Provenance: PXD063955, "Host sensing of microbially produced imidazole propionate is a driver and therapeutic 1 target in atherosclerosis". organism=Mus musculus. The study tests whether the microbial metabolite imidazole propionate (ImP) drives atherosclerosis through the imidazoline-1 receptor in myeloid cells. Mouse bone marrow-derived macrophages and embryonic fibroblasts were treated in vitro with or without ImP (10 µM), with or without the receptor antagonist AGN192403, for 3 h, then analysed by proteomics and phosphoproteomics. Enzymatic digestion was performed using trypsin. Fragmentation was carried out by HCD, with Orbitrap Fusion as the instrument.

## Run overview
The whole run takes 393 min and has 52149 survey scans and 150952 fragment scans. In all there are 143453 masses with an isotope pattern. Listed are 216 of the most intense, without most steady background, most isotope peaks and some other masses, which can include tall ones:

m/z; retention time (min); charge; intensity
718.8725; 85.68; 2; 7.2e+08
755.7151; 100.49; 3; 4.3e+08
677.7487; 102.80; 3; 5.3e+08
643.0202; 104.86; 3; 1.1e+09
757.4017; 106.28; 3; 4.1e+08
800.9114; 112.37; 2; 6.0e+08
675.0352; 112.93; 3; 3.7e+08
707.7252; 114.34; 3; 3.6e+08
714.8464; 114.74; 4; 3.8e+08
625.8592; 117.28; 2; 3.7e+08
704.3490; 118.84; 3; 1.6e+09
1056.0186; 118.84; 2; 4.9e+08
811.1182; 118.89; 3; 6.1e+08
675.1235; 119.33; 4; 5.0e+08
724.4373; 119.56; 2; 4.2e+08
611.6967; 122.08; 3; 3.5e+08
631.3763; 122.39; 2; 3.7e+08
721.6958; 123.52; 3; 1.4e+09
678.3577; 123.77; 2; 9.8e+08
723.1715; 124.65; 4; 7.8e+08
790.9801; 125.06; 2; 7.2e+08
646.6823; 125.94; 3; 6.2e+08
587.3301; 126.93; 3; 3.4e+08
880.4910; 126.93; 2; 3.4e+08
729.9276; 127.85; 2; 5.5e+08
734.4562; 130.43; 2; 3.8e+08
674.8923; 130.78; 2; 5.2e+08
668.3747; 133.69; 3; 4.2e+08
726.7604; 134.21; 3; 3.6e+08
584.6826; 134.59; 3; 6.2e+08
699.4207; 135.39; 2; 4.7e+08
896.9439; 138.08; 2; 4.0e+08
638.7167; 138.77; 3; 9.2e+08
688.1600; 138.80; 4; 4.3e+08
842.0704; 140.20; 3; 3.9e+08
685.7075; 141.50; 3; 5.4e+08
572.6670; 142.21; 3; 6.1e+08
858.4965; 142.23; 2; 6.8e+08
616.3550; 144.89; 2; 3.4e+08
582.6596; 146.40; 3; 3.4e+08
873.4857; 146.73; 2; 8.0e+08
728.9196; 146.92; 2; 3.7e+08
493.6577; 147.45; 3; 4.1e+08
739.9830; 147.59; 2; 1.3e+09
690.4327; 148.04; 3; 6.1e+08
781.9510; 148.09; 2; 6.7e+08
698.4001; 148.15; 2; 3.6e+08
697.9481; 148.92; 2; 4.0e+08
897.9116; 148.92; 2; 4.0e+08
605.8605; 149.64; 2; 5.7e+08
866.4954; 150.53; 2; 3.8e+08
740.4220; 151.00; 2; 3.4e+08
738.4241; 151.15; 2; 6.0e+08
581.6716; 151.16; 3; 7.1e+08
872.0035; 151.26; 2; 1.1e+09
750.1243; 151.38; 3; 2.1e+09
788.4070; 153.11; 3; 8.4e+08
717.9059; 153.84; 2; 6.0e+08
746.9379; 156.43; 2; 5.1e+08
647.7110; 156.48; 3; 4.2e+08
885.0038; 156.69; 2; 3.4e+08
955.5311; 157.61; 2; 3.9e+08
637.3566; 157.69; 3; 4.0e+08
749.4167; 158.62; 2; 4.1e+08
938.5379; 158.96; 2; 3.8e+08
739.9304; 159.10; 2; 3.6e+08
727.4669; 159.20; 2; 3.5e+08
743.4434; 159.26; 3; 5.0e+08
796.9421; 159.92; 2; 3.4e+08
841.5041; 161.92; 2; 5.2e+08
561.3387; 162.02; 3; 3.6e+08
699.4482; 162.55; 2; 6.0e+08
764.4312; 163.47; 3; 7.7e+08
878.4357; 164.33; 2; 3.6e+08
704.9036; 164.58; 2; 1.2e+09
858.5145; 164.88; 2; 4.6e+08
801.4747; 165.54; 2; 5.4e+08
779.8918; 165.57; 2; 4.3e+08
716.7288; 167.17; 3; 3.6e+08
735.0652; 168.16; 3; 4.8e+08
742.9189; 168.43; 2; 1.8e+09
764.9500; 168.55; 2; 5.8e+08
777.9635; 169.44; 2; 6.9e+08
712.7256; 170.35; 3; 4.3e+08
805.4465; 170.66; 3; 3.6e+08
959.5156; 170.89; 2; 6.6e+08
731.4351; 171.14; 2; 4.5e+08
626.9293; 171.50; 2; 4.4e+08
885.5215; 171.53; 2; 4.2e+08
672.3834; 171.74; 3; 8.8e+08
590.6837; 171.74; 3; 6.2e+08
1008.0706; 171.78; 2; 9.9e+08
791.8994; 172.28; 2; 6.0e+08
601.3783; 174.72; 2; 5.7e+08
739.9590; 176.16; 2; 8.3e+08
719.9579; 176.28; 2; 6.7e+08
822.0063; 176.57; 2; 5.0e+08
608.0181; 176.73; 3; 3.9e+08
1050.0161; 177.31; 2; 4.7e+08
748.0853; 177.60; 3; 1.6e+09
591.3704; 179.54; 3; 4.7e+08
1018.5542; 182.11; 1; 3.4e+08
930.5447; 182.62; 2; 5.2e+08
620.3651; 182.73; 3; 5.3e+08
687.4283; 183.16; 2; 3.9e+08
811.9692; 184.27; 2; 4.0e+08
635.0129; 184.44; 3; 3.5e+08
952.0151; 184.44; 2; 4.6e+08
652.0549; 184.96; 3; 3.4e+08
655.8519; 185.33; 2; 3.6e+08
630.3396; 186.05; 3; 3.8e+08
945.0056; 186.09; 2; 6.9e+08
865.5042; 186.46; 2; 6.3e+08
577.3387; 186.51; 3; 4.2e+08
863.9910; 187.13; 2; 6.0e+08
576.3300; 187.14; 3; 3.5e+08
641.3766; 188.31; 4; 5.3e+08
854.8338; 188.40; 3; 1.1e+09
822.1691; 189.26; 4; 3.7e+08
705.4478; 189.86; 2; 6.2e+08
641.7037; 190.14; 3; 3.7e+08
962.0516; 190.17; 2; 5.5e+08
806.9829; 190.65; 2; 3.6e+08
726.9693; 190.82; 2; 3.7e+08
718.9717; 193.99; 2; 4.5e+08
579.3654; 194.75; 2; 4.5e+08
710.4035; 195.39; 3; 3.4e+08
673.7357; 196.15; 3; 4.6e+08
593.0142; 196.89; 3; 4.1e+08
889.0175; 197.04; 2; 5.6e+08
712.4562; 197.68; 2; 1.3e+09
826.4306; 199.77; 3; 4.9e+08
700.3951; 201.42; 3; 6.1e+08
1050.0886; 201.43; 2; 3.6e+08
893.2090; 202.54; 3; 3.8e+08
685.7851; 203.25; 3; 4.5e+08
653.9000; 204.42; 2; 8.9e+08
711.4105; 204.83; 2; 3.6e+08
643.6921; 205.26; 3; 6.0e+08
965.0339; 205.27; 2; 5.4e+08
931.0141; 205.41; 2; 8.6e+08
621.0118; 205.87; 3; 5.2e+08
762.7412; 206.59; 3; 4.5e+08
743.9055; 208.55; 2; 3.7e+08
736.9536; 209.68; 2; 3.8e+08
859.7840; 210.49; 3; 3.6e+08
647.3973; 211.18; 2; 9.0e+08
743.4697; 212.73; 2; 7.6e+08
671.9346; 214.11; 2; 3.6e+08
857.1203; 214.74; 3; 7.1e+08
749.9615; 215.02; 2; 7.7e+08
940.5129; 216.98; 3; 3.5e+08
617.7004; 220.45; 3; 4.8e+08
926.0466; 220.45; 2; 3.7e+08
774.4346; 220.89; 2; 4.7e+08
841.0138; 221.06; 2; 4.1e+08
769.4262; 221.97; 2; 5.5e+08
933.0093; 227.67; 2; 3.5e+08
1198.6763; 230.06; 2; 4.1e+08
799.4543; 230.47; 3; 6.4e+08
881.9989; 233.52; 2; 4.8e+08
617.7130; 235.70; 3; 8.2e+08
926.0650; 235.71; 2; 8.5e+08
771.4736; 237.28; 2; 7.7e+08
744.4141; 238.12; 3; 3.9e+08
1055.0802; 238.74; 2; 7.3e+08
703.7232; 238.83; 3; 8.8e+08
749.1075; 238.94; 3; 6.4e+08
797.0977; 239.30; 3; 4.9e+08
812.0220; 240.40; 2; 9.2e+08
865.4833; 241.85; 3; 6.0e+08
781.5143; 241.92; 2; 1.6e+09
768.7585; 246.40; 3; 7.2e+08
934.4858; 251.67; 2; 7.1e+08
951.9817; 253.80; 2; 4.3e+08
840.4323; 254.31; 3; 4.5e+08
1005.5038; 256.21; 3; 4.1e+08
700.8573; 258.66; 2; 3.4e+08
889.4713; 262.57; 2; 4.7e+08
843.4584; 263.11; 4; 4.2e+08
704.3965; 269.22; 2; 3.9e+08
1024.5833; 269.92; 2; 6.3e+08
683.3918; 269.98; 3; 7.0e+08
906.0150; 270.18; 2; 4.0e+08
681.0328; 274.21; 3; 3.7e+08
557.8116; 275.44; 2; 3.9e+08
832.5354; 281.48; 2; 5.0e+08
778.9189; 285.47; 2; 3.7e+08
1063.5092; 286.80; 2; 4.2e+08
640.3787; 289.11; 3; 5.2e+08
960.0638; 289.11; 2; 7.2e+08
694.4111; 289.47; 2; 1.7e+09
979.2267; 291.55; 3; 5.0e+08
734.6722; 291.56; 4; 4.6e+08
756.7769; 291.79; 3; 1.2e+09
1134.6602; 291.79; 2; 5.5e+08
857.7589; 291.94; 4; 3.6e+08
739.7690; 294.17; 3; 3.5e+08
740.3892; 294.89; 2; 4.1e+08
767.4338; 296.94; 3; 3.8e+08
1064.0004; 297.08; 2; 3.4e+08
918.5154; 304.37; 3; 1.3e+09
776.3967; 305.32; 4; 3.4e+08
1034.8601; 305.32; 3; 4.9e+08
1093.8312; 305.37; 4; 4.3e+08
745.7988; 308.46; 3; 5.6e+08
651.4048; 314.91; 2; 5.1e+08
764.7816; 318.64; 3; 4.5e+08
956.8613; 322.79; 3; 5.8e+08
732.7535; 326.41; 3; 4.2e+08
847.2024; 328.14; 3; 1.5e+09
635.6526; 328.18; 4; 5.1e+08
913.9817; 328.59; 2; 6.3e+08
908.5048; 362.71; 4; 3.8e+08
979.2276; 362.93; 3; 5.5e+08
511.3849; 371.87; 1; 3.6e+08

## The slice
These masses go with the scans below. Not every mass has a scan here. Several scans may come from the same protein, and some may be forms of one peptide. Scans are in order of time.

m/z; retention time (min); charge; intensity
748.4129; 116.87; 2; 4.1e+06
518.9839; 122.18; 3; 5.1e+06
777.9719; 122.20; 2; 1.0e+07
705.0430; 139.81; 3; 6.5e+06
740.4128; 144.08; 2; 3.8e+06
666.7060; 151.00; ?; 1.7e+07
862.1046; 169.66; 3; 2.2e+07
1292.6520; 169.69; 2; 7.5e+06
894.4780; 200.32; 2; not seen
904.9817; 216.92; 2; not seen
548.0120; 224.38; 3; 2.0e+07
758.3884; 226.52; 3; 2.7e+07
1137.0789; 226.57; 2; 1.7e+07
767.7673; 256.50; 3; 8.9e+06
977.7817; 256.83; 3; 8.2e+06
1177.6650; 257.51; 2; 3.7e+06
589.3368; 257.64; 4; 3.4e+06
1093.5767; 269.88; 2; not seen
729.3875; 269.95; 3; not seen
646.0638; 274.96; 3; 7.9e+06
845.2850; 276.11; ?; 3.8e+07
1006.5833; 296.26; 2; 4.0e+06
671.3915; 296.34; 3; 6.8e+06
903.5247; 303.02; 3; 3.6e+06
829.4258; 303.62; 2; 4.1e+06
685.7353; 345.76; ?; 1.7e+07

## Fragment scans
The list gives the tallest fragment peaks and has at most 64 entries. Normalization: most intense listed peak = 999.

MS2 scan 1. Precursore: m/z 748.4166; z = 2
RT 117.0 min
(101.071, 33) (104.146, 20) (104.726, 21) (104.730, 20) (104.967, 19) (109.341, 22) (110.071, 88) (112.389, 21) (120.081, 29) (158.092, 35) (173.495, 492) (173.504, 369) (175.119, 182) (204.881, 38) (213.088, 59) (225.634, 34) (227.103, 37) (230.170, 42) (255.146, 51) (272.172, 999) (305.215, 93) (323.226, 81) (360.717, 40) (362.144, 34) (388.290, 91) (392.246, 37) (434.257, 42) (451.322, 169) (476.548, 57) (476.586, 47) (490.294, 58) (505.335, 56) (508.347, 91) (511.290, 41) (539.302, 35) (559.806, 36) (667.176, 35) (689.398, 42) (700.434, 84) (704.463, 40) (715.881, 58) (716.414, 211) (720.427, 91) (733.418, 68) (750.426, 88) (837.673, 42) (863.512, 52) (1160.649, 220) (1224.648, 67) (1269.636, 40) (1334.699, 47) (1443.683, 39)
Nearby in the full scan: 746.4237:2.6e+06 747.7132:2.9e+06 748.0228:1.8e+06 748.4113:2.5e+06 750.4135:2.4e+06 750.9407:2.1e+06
Peptide: [TMTpro]-SISTGLM[Oxidation]VDPR
Match probability: 90%
Not ruled out: none
Explained peaks:
mz,ion
272.172,y2
1160.649,b9-CH4SO
716.414,precursor-CH4SO(2+)
175.119,y1
305.215,intact tag
750.426,b5
1224.648,b9
505.335,b2
863.512,b6
255.146,y2-NH3
392.246,b1
158.092,y1-NH3

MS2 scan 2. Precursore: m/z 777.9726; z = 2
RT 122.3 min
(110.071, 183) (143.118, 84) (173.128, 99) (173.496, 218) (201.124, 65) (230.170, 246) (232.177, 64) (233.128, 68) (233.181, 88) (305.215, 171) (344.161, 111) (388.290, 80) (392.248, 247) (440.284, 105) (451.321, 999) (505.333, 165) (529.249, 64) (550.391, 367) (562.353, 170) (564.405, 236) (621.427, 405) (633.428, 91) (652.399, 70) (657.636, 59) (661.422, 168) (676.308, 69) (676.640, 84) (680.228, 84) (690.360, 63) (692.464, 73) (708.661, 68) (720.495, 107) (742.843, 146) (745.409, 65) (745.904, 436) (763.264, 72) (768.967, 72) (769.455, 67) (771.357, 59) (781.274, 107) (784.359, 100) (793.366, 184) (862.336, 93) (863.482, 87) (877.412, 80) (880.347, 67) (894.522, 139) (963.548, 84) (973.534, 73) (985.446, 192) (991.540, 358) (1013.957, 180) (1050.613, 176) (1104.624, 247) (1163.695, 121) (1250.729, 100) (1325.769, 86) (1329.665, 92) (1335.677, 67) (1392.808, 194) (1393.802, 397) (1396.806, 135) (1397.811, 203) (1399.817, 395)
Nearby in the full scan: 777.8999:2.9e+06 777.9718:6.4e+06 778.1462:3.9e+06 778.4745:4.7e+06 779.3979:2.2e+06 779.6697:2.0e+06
Peptide: [TMTpro]-SLGVDSQIK[TMTpro]
Match probability: 99%
Not ruled out: none
Explained peaks:
mz,ion
451.321,y1
991.540,b7
392.248,b1
1104.624,b8
564.405,y2
1050.613,y7
305.215,intact tag
562.353,b3
661.422,b4
505.333,b2
894.522,y5
1163.695,y8
633.428,a4
863.482,b6
963.548,a7
692.464,y3
973.534,b7-H2O
768.967,precursor-H2O(2+)
769.455,precursor-NH3(2+)

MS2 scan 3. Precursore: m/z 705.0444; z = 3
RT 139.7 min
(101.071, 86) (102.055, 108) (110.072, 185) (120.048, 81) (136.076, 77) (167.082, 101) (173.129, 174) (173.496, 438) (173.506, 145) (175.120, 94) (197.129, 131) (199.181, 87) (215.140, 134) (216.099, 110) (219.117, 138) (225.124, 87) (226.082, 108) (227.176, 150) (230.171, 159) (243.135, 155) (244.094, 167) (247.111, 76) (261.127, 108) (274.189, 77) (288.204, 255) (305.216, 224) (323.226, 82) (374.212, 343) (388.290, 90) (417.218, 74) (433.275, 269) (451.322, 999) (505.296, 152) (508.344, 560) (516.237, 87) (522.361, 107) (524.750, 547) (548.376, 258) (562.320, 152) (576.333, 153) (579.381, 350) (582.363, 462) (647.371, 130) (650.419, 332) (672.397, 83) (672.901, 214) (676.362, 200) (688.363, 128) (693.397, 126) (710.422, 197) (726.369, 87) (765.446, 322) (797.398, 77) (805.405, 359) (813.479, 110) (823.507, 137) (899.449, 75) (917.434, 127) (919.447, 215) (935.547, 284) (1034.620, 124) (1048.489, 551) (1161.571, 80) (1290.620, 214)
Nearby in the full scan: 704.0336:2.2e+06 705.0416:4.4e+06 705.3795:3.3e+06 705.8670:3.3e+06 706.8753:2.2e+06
Peptide: [TMTpro]-QENENELELQMK[TMTpro]
Match probability: 99%
Not ruled out: none
Explained peaks:
mz,ion
451.322,y1
1048.489,b6
582.363,y2
805.405,b4
433.275,b1
305.216,intact tag
919.447,b5
1290.620,b8
676.362,b3
710.422,y3
562.320,b2
823.507,y4
693.397,y3-NH3
102.055,E immonium
101.071,Q immonium
1161.571,b7

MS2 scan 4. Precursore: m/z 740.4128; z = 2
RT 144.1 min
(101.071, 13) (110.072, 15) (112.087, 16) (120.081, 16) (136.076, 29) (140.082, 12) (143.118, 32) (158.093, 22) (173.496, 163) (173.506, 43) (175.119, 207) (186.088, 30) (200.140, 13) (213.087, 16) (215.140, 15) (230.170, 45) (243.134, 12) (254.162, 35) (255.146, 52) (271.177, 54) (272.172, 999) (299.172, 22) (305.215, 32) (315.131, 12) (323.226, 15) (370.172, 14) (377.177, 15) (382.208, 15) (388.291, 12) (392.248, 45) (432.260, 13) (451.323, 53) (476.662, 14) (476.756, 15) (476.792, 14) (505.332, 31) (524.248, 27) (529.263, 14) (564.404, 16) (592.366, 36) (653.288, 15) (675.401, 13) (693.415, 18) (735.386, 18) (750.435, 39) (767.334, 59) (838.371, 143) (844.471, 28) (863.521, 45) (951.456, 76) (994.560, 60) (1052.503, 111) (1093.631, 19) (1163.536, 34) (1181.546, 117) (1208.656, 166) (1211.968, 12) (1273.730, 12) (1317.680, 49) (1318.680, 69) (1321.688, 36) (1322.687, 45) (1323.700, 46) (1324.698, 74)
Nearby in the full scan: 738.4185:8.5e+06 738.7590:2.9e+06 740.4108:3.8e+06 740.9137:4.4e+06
Compared with scan 1, this peptide measures about 16.01 Da lighter. The peaks in common include that scan's b1, b2, b5, b6, y1 and y2. Shifted by that mass: that scan's b9 to 1208.656.
Peptide: [TMTpro]-SISTGLMVDPR
Match probability: 99%
Not ruled out: none
Explained peaks:
mz,ion
272.172,y2
175.119,y1
1208.656,b9
994.560,b7
255.146,y2-NH3
392.248,b1
863.521,b6
750.435,b5
592.366,b3
254.162,y2-H2O
305.215,intact tag
505.332,b2
158.093,y1-NH3
1093.631,b8
693.415,b4
112.087,R-NH3 immonium
213.087,int. DP
370.172,y3-NH3
675.401,b4-H2O

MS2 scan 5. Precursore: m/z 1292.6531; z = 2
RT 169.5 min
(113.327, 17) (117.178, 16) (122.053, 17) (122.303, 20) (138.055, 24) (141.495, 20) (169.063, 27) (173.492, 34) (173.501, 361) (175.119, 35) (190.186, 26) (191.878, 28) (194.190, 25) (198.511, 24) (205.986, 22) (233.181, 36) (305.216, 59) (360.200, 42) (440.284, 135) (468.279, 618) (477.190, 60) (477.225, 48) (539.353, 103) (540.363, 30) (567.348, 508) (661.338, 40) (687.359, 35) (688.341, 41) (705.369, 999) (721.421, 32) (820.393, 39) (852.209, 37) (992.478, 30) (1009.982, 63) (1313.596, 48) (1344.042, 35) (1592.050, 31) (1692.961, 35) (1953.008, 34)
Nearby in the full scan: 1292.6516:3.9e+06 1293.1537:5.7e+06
Peptide: [TMTpro]-YVPGTSGPSNTVQTADPFTGAGR
Match probability: 90%
Not ruled out: none
Explained peaks:
mz,ion
705.369,y7
468.279,b1
567.348,b2
440.284,a1
539.353,a2
305.216,intact tag
360.200,y4
688.341,y7-NH3
820.393,y8
687.359,y7-H2O
175.119,y1
721.421,b4
992.478,y10

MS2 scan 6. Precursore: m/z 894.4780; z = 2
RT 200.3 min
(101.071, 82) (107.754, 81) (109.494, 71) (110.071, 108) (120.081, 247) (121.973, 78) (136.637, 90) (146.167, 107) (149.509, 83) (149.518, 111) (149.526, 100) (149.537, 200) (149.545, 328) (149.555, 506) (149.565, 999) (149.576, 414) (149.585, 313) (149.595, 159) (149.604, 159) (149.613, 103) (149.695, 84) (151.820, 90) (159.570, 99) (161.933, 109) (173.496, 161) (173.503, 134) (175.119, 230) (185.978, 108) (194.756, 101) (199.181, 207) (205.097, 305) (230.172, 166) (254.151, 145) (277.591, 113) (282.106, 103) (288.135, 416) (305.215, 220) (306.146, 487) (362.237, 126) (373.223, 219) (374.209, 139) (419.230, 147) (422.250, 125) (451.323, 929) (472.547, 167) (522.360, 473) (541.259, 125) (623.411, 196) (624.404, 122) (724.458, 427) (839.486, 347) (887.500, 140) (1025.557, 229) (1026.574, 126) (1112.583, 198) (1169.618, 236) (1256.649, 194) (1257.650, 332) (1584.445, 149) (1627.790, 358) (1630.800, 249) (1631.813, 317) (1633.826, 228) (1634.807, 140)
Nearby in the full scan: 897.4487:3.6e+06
Peptide: FGTLLSGSWDTTAK[TMTpro]
Match probability: 99%
Not ruled out: none
Explained peaks:
mz,ion
451.323,y1
306.146,b3
522.360,y2
724.458,y4
288.135,b3-H2O
839.486,y5
205.097,b2
120.081,F immonium
1169.618,y8
1025.557,y6
305.215,intact tag
1112.583,y7
623.411,y3
1256.649,y9
419.230,b4

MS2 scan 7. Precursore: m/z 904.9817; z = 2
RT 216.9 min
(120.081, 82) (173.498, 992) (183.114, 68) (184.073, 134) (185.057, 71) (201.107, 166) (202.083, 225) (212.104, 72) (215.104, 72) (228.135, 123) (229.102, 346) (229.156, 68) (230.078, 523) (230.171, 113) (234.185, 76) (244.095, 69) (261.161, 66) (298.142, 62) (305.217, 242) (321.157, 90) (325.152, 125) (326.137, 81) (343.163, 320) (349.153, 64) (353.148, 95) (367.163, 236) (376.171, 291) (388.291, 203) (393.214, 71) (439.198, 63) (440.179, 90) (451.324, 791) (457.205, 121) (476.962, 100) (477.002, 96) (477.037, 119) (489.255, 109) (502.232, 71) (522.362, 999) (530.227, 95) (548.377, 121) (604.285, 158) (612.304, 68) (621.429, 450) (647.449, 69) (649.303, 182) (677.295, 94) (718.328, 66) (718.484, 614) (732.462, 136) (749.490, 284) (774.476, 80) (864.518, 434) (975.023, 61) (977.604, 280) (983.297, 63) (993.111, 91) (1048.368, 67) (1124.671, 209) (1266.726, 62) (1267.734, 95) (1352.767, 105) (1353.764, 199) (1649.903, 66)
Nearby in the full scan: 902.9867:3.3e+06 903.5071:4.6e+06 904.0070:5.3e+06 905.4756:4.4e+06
Peptide: NDLNPMFLDQVAK[TMTpro]
Match probability: 99%
Not ruled out: none
Explained peaks:
mz,ion
522.362,y2
451.324,y1
230.078,b2
621.429,y3
864.518,y5
229.102,int. PM
343.163,b3
376.171,int. PMF
749.490,y4
977.604,y6
305.217,intact tag
202.083,a2
1124.671,y7
201.107,int. PM-CO
604.285,int. PMFLD
732.462,y4-NH3
325.152,b3-H2O
228.135,int. LN
457.205,b4
489.255,int. PMFL
1352.767,y9
440.179,b4-NH3
120.081,F immonium
326.137,b3-NH3
212.104,int. NP
244.095,int. DQ
261.161,int. FL
439.198,b4-H2O

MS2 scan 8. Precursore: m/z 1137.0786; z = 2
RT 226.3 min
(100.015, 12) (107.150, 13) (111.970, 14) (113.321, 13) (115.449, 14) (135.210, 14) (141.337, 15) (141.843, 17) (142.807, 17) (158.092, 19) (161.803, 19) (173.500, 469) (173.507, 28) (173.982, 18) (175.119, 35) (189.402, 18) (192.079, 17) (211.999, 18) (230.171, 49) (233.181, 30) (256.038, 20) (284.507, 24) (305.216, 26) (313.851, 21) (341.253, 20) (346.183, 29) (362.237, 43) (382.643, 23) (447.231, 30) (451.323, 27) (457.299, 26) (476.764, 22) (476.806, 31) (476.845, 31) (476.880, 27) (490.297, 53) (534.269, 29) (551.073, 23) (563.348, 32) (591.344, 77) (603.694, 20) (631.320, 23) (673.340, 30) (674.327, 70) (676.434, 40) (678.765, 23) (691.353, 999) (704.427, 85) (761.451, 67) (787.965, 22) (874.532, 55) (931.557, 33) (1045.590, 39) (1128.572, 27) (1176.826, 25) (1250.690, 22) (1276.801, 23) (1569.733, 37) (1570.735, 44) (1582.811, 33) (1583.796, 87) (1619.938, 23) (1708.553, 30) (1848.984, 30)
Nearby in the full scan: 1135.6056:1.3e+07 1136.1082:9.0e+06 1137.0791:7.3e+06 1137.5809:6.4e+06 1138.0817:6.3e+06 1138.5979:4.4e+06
Peptide: [TMTpro]-GQTLGLGNTSFSDPFTGGGR
Match probability: 99%
Not ruled out: none
Explained peaks:
mz,ion
691.353,y7
704.427,b4
591.344,b3
674.327,y7-NH3
761.451,b5
874.532,b6
490.297,b2
1570.735,y16 iso1
362.237,b1
676.434,a4
1045.590,b8
1569.733,y16
175.119,y1
1582.811,b13
931.557,b7
563.348,a3
447.231,y5
673.340,y7-H2O
346.183,y4
1128.572,precursor-NH3(2+)
305.216,intact tag
158.092,y1-NH3

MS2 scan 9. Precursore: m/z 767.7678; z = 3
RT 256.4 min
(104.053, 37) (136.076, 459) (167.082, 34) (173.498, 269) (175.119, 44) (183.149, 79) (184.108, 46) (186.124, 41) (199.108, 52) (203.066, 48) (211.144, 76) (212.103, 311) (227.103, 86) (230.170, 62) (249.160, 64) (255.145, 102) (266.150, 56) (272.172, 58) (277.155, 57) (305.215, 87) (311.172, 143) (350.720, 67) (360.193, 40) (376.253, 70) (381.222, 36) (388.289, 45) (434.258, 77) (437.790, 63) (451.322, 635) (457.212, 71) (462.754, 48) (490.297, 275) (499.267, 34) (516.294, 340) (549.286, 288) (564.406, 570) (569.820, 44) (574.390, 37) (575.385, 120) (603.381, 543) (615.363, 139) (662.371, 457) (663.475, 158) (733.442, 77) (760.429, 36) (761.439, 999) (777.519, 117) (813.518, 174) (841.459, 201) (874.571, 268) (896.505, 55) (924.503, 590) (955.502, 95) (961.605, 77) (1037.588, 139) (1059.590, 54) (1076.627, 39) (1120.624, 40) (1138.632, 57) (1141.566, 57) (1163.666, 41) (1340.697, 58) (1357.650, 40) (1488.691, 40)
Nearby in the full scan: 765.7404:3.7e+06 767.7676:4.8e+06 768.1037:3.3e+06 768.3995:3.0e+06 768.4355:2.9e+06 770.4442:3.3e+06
Peptide: [TMTpro]-EDLVYLTSDSPNVLK[TMTpro]
Match probability: 99%
Not ruled out: none
Explained peaks:
mz,ion
761.439,b4
451.322,y1
924.503,b5
564.406,y2
136.076,Y immonium
662.371,b3
212.103,int. PN
549.286,b2
874.571,y5
663.475,y3
311.172,int. PNV
1037.588,b6
777.519,y4
305.215,intact tag
434.258,b1
961.605,y6
733.442,a4
249.160,int. YL-CO
437.790,y5(2+)
1340.697,b9
1138.632,b7
277.155,int. YL
896.505,a5
203.066,int. SD
184.108,int. PN-CO
1163.666,y8
1120.624,b7-H2O
1076.627,y7
Likely interfering peptide: [TMTpro]-ANIPIMDTGENPEVPFPR (3+, m/z 767.73): y1 175.119, y2 272.172, b2 490.297, y4 516.294, b3 603.381, y5 615.363, b5 813.518, y7 841.459, y8 955.502, b7 1059.590, y10 1141.566, y12 1357.650, y13 1488.691

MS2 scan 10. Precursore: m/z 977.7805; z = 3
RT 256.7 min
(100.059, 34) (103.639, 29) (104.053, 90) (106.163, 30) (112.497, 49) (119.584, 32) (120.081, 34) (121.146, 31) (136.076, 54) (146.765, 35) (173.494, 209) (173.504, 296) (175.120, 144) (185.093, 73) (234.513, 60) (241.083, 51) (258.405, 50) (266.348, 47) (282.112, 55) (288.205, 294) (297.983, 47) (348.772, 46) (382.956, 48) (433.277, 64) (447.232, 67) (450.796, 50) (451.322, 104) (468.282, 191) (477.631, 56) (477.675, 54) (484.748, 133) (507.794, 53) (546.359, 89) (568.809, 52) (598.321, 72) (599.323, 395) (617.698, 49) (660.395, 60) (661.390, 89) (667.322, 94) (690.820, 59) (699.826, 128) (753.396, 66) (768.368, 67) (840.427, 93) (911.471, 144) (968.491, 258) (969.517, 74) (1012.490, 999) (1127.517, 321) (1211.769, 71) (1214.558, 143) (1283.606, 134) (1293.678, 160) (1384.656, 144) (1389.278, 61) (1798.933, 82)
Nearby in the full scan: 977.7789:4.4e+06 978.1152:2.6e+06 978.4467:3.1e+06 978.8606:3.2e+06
Peptide: [TMTpro]-YMPGSAGMDTTMTGVDPFTGNSAYR
Match probability: 99%
Not ruled out: none
Explained peaks:
mz,ion
1012.490,y9
599.323,b2
1127.517,y10
968.491,b7
468.282,b1
1384.656,y13
175.120,y1
911.471,b6
1214.558,b9
1283.606,y12
667.322,y6
840.427,b5
104.053,M immonium
768.368,y7
753.396,b4
136.076,Y immonium
120.081,F immonium

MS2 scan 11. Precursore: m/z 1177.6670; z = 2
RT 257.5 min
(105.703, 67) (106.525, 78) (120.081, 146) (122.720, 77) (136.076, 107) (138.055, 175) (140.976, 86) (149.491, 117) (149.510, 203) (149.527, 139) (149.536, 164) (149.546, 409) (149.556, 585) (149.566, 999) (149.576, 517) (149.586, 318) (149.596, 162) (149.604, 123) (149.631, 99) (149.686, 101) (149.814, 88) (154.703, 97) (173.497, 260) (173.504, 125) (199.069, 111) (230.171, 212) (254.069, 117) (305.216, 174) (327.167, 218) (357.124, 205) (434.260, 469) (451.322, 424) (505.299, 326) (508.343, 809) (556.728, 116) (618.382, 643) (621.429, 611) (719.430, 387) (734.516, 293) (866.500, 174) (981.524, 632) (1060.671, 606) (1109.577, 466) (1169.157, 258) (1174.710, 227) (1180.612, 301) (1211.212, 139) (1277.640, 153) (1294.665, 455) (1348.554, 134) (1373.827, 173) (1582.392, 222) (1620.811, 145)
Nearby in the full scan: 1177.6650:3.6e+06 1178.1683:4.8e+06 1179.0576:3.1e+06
Peptide: [TMTpro]-EALTFDQANPTQILGK[TMTpro]
Match probability: 99%
Not ruled out: none
Explained peaks:
mz,ion
508.343,y2
618.382,b3
981.524,b6
621.429,y3
1060.671,y7
434.260,b1
1109.577,b7
1294.665,b9
451.322,y1
719.430,b4
505.299,b2
1180.612,b8
734.516,y4
1169.157,precursor-NH3(2+)
1174.710,y8
327.167,int. PTQ
305.216,intact tag
866.500,b5
1373.827,y10
1277.640,b9-NH3
120.081,F immonium
1620.811,b12

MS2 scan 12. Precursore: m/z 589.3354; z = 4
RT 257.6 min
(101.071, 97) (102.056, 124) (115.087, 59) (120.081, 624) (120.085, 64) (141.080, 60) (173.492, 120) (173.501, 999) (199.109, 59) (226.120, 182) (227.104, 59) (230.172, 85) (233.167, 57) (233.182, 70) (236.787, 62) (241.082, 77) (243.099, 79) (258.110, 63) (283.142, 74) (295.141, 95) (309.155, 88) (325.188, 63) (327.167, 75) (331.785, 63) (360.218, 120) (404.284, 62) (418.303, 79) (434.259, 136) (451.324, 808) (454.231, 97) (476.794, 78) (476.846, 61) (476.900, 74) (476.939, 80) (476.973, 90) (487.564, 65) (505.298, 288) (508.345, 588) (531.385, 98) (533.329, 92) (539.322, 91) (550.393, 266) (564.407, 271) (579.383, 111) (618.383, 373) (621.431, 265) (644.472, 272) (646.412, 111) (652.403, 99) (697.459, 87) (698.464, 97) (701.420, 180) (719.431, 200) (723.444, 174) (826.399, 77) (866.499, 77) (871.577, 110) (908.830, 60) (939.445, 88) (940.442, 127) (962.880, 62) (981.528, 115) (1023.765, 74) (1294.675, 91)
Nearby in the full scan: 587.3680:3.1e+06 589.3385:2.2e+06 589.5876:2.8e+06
The same neutral mass as scan 11, at another charge and at about the same time. The peaks in common include that scan's b3, b4, b5, b6, b9, y1, y2 and y3.
Peptide: [TMTpro]-EALTFDQANPTQILGK[TMTpro]
Match probability: 99%
Not ruled out: none
Explained peaks:
mz,ion
451.324,y1
120.081,F immonium
508.345,y2
618.383,b3
505.298,b2
621.431,y3
719.431,b4
701.420,b4-H2O
434.259,b1
102.056,E immonium
981.528,b6
101.071,Q immonium
1294.675,b9
309.155,int. PTQ-H2O
866.499,b5
327.167,int. PTQ
283.142,int. ANP

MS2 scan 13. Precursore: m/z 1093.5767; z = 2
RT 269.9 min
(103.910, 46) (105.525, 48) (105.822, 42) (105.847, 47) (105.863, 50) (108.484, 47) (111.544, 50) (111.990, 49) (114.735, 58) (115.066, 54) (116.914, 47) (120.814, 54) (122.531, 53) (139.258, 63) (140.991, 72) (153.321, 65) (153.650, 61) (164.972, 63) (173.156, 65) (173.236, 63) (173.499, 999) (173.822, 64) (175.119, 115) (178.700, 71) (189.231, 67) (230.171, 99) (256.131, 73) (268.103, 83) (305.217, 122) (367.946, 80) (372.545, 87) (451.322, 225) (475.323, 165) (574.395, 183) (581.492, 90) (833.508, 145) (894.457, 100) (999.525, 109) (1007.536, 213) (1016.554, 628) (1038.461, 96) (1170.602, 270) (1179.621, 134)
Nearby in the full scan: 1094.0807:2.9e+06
Peptide: [TMTpro]-GLVC[Carbamidomethyl]C[Carbamidomethyl]LYPPGAFVSVSR
Match probability: 90%
Not ruled out: none
Explained peaks:
mz,ion
1016.554,y10
1170.602,b7
1007.536,b6
574.395,b3
475.323,b2
1179.621,y11
305.217,intact tag
175.119,y1
999.525,y10-NH3
894.457,b5

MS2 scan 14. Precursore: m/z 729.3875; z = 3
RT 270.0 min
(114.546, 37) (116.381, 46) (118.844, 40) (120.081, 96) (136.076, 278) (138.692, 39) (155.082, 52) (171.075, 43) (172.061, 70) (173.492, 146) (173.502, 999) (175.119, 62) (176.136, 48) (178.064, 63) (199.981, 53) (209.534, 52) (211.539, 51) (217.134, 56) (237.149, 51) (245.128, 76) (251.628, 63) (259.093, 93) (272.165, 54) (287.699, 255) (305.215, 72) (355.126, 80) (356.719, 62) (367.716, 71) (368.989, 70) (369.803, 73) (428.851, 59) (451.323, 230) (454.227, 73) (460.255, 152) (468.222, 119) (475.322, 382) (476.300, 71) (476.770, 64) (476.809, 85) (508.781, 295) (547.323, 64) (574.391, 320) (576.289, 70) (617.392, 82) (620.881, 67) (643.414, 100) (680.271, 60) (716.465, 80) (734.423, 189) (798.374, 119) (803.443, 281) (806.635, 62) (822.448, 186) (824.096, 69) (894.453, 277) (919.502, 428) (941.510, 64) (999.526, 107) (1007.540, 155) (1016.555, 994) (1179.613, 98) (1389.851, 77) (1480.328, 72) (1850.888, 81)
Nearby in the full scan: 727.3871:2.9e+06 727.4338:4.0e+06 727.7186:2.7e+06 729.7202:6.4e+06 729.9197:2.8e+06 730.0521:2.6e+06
The same neutral mass as scan 13, at another charge and at about the same time. The peaks in common include scan 13's b2, b3, b5, b6, y1, y10 and y11.
Peptide: [TMTpro]-GLVC[Carbamidomethyl]C[Carbamidomethyl]LYPPGAFVSVSR
Match probability: 99%
Not ruled out: none
Explained peaks:
mz,ion
1016.555,y10
919.502,y9
475.322,b2
574.391,b3
508.781,y10(2+)
136.076,Y immonium
894.453,b5
734.423,b4
822.448,y8
1007.540,b6
460.255,y9(2+)
798.374,y14-NH3(2+)
999.526,y10-NH3
1179.613,y11
120.081,F immonium
245.128,y2-NH3
305.215,intact tag
547.323,y5
175.119,y1
155.082,int. PG

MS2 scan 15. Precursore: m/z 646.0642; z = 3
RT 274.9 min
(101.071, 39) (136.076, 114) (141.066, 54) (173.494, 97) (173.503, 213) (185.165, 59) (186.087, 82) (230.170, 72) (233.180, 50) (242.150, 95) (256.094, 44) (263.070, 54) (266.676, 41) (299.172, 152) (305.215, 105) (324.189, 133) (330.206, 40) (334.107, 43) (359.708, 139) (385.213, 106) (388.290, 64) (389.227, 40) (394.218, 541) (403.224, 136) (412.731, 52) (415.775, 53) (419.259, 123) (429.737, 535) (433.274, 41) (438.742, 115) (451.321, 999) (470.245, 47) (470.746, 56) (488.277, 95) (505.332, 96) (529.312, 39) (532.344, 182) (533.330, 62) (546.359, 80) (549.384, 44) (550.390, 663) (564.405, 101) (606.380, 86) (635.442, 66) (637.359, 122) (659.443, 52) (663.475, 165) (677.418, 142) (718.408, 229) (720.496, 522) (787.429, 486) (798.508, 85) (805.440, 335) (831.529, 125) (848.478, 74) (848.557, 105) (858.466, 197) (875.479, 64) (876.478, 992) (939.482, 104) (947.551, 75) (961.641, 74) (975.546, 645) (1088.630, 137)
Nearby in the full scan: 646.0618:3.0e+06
Peptide: [TMTpro]-NLDASAVIQGLVK[TMTpro]
Match probability: 99%
Not ruled out: none
Explained peaks:
mz,ion
451.321,y1
876.478,b6
550.390,y2
975.546,b7
720.496,y4
787.429,b5-H2O
805.440,b5
718.408,b4
858.466,b6-H2O
532.344,b2
663.475,y3
299.172,int. IQG
1088.630,b8
831.529,y5-NH3
419.259,b1
305.215,intact tag
848.557,y5
242.150,int. IQ
186.087,int. QG
947.551,a7
848.478,a6
961.641,y6
101.071,Q immonium

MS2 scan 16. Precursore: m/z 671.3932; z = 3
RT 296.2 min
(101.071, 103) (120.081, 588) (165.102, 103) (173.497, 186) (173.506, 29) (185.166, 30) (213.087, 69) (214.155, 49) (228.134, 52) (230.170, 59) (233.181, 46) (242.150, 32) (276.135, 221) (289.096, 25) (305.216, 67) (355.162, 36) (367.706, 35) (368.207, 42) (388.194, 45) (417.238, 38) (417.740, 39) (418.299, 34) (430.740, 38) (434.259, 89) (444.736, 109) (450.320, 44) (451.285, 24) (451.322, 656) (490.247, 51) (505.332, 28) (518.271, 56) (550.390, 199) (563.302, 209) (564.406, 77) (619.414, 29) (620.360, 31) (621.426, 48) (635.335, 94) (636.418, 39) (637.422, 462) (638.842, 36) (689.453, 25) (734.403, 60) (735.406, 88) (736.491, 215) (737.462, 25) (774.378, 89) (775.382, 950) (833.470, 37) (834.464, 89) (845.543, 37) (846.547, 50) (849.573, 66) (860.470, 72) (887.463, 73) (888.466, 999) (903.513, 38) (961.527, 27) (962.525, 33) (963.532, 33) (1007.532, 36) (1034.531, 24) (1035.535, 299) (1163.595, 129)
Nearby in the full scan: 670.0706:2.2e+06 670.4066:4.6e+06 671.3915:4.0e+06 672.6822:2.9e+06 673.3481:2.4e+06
Peptide: [TMTpro]-EEPDIFQLVSVK[TMTpro]
Match probability: 99%
Not ruled out: none
Explained peaks:
mz,ion
888.466,b5
775.382,b4
451.322,y1
120.081,F immonium
637.422,y3
1035.535,b6
276.135,int. FQ
736.491,y4
563.302,b2
550.390,y2
1163.595,b7
101.071,Q immonium
434.259,b1
860.470,a5
213.087,int. PD
305.216,intact tag
849.573,y5
214.155,int. QL-CO
242.150,int. QL
619.414,y3-H2O

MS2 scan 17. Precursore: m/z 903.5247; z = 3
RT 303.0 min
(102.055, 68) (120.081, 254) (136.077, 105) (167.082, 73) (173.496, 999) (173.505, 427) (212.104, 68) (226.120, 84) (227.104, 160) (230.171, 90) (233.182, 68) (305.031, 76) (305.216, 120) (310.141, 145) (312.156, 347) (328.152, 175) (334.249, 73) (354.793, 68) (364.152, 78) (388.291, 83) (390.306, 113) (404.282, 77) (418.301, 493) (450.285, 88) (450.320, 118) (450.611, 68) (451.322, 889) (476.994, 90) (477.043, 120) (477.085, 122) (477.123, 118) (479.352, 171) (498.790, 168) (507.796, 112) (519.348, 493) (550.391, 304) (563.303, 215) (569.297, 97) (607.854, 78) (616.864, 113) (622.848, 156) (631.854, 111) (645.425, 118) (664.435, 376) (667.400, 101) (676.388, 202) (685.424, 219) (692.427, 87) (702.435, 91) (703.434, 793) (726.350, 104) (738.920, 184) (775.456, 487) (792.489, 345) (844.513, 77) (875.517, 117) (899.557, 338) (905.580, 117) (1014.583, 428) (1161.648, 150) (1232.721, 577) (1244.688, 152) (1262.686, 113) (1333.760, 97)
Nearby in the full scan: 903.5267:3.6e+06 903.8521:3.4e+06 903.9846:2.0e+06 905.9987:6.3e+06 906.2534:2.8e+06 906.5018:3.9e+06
Peptide: [TMTpro]-LTPSPVDFTITPETLQNVK[TMTpro]
Match probability: 90%
Not ruled out: none
Explained peaks:
mz,ion
451.322,y1
703.434,b4
1232.721,y8
418.301,b1
519.348,b2
1014.583,b7
664.435,y3
312.156,int. PVD
792.489,y4
899.557,b6
550.391,y2
120.081,F immonium
685.424,b4-H2O
328.152,int. TPE
227.104,int. PE
1244.688,b9-H2O
1161.648,b8
310.141,int. TPE-H2O
305.216,intact tag
905.580,y5
390.306,a1
616.864,y8(2+)
1333.760,y9
569.297,int. PETLQ
607.854,y8-H2O(2+)
364.152,int. DFT
102.055,E immonium

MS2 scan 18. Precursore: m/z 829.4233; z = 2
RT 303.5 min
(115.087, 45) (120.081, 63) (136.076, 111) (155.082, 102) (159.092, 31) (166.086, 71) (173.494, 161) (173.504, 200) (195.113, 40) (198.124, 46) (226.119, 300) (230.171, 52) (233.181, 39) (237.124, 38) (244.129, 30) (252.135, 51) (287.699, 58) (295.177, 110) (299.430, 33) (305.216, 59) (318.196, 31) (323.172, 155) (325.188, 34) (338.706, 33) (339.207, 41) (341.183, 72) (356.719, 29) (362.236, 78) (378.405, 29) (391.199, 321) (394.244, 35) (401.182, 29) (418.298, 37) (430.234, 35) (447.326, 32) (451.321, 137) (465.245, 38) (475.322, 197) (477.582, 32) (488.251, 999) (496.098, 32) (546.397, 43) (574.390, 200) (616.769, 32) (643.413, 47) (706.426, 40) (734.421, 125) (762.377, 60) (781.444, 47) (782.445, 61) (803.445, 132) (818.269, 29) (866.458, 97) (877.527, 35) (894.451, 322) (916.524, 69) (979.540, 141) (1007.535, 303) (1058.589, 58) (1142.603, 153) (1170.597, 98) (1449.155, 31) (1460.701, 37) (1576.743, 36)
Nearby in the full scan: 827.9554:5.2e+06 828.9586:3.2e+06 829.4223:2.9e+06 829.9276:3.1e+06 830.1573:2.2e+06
Relative to scan 13, the neutral mass is about 528.31 Da lighter. The peaks in common include that scan's b2, b3, b5, b6 and b7. Shifted by that mass: scan 13's y10 to 488.251 (y5 here).
Peptide: [TMTpro]-GLVC[Carbamidomethyl]C[Carbamidomethyl]LYPPGAF
Match probability: 99%
Not ruled out: none
Explained peaks:
mz,ion
488.251,y5
894.451,b5
391.199,y4
1007.535,b6
226.119,int. PGA
574.390,b3
475.322,b2
323.172,int. PPGA
1142.603,a7
979.540,a6
734.421,b4
136.076,Y immonium
155.082,int. PG
1170.597,b7
866.458,a5
362.236,b1
166.086,y1
120.081,F immonium
305.216,intact tag
252.135,int. PPG
546.397,a3
706.426,a4
195.113,int. PP
237.124,y2
447.326,a2

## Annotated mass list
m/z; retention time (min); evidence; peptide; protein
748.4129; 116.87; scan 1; [TMTpro]-SISTGLM[Oxidation]VDPR; Wdr75
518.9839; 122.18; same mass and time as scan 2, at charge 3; [TMTpro]-SLGVDSQIK[TMTpro]; Plaa
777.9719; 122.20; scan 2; [TMTpro]-SLGVDSQIK[TMTpro]; Plaa
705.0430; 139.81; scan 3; [TMTpro]-QENENELELQMK[TMTpro]; Wdr75
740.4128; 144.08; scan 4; [TMTpro]-SISTGLMVDPR; Wdr75
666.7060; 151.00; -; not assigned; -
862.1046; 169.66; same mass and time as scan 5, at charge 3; [TMTpro]-YVPGTSGPSNTVQTADPFTGAGR; Plaa
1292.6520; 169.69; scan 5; [TMTpro]-YVPGTSGPSNTVQTADPFTGAGR; Plaa
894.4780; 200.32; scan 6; FGTLLSGSWDTTAK[TMTpro]; Plaa
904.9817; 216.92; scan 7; NDLNPMFLDQVAK[TMTpro]; Plaa
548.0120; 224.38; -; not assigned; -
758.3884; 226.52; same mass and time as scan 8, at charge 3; [TMTpro]-GQTLGLGNTSFSDPFTGGGR; Plaa
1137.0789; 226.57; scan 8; [TMTpro]-GQTLGLGNTSFSDPFTGGGR; Plaa
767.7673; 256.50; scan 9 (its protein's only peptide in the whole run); [TMTpro]-EDLVYLTSDSPNVLK[TMTpro]; Trmt10a (rests on one peptide)
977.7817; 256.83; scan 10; [TMTpro]-YMPGSAGMDTTMTGVDPFTGNSAYR; Plaa
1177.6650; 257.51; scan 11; [TMTpro]-EALTFDQANPTQILGK[TMTpro]; Plaa
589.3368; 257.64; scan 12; [TMTpro]-EALTFDQANPTQILGK[TMTpro]; Plaa
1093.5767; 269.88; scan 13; [TMTpro]-GLVC[Carbamidomethyl]C[Carbamidomethyl]LYPPGAFVSVSR; Plaa
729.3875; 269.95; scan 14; [TMTpro]-GLVC[Carbamidomethyl]C[Carbamidomethyl]LYPPGAFVSVSR; Plaa
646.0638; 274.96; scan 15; [TMTpro]-NLDASAVIQGLVK[TMTpro]; Wdr75
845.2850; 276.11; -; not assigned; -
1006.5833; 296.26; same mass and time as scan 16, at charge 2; [TMTpro]-EEPDIFQLVSVK[TMTpro]; Wdr75
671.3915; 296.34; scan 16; [TMTpro]-EEPDIFQLVSVK[TMTpro]; Wdr75
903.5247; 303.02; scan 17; [TMTpro]-LTPSPVDFTITPETLQNVK[TMTpro]; Vps26c
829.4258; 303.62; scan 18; [TMTpro]-GLVC[Carbamidomethyl]C[Carbamidomethyl]LYPPGAF; Plaa
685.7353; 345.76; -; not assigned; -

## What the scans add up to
- Scans 1, 3, 4, 15 and 16: 4 peptides of WD repeat-containing protein 75 (Wdr75, Q3U821). These scans cover residues 121-132, 319-331, 334-344 and 408-419 of its 830 residues.
- Scans 2, 5, 6, 7, 8, 10, 11, 12, 13, 14 and 18: 9 peptides of Phospholipase A-2-activating protein (Plaa, P27612). These scans cover residues 23-39, 123-136, 437-449, 457-524, 539-554 and 764-772 of its 794 residues.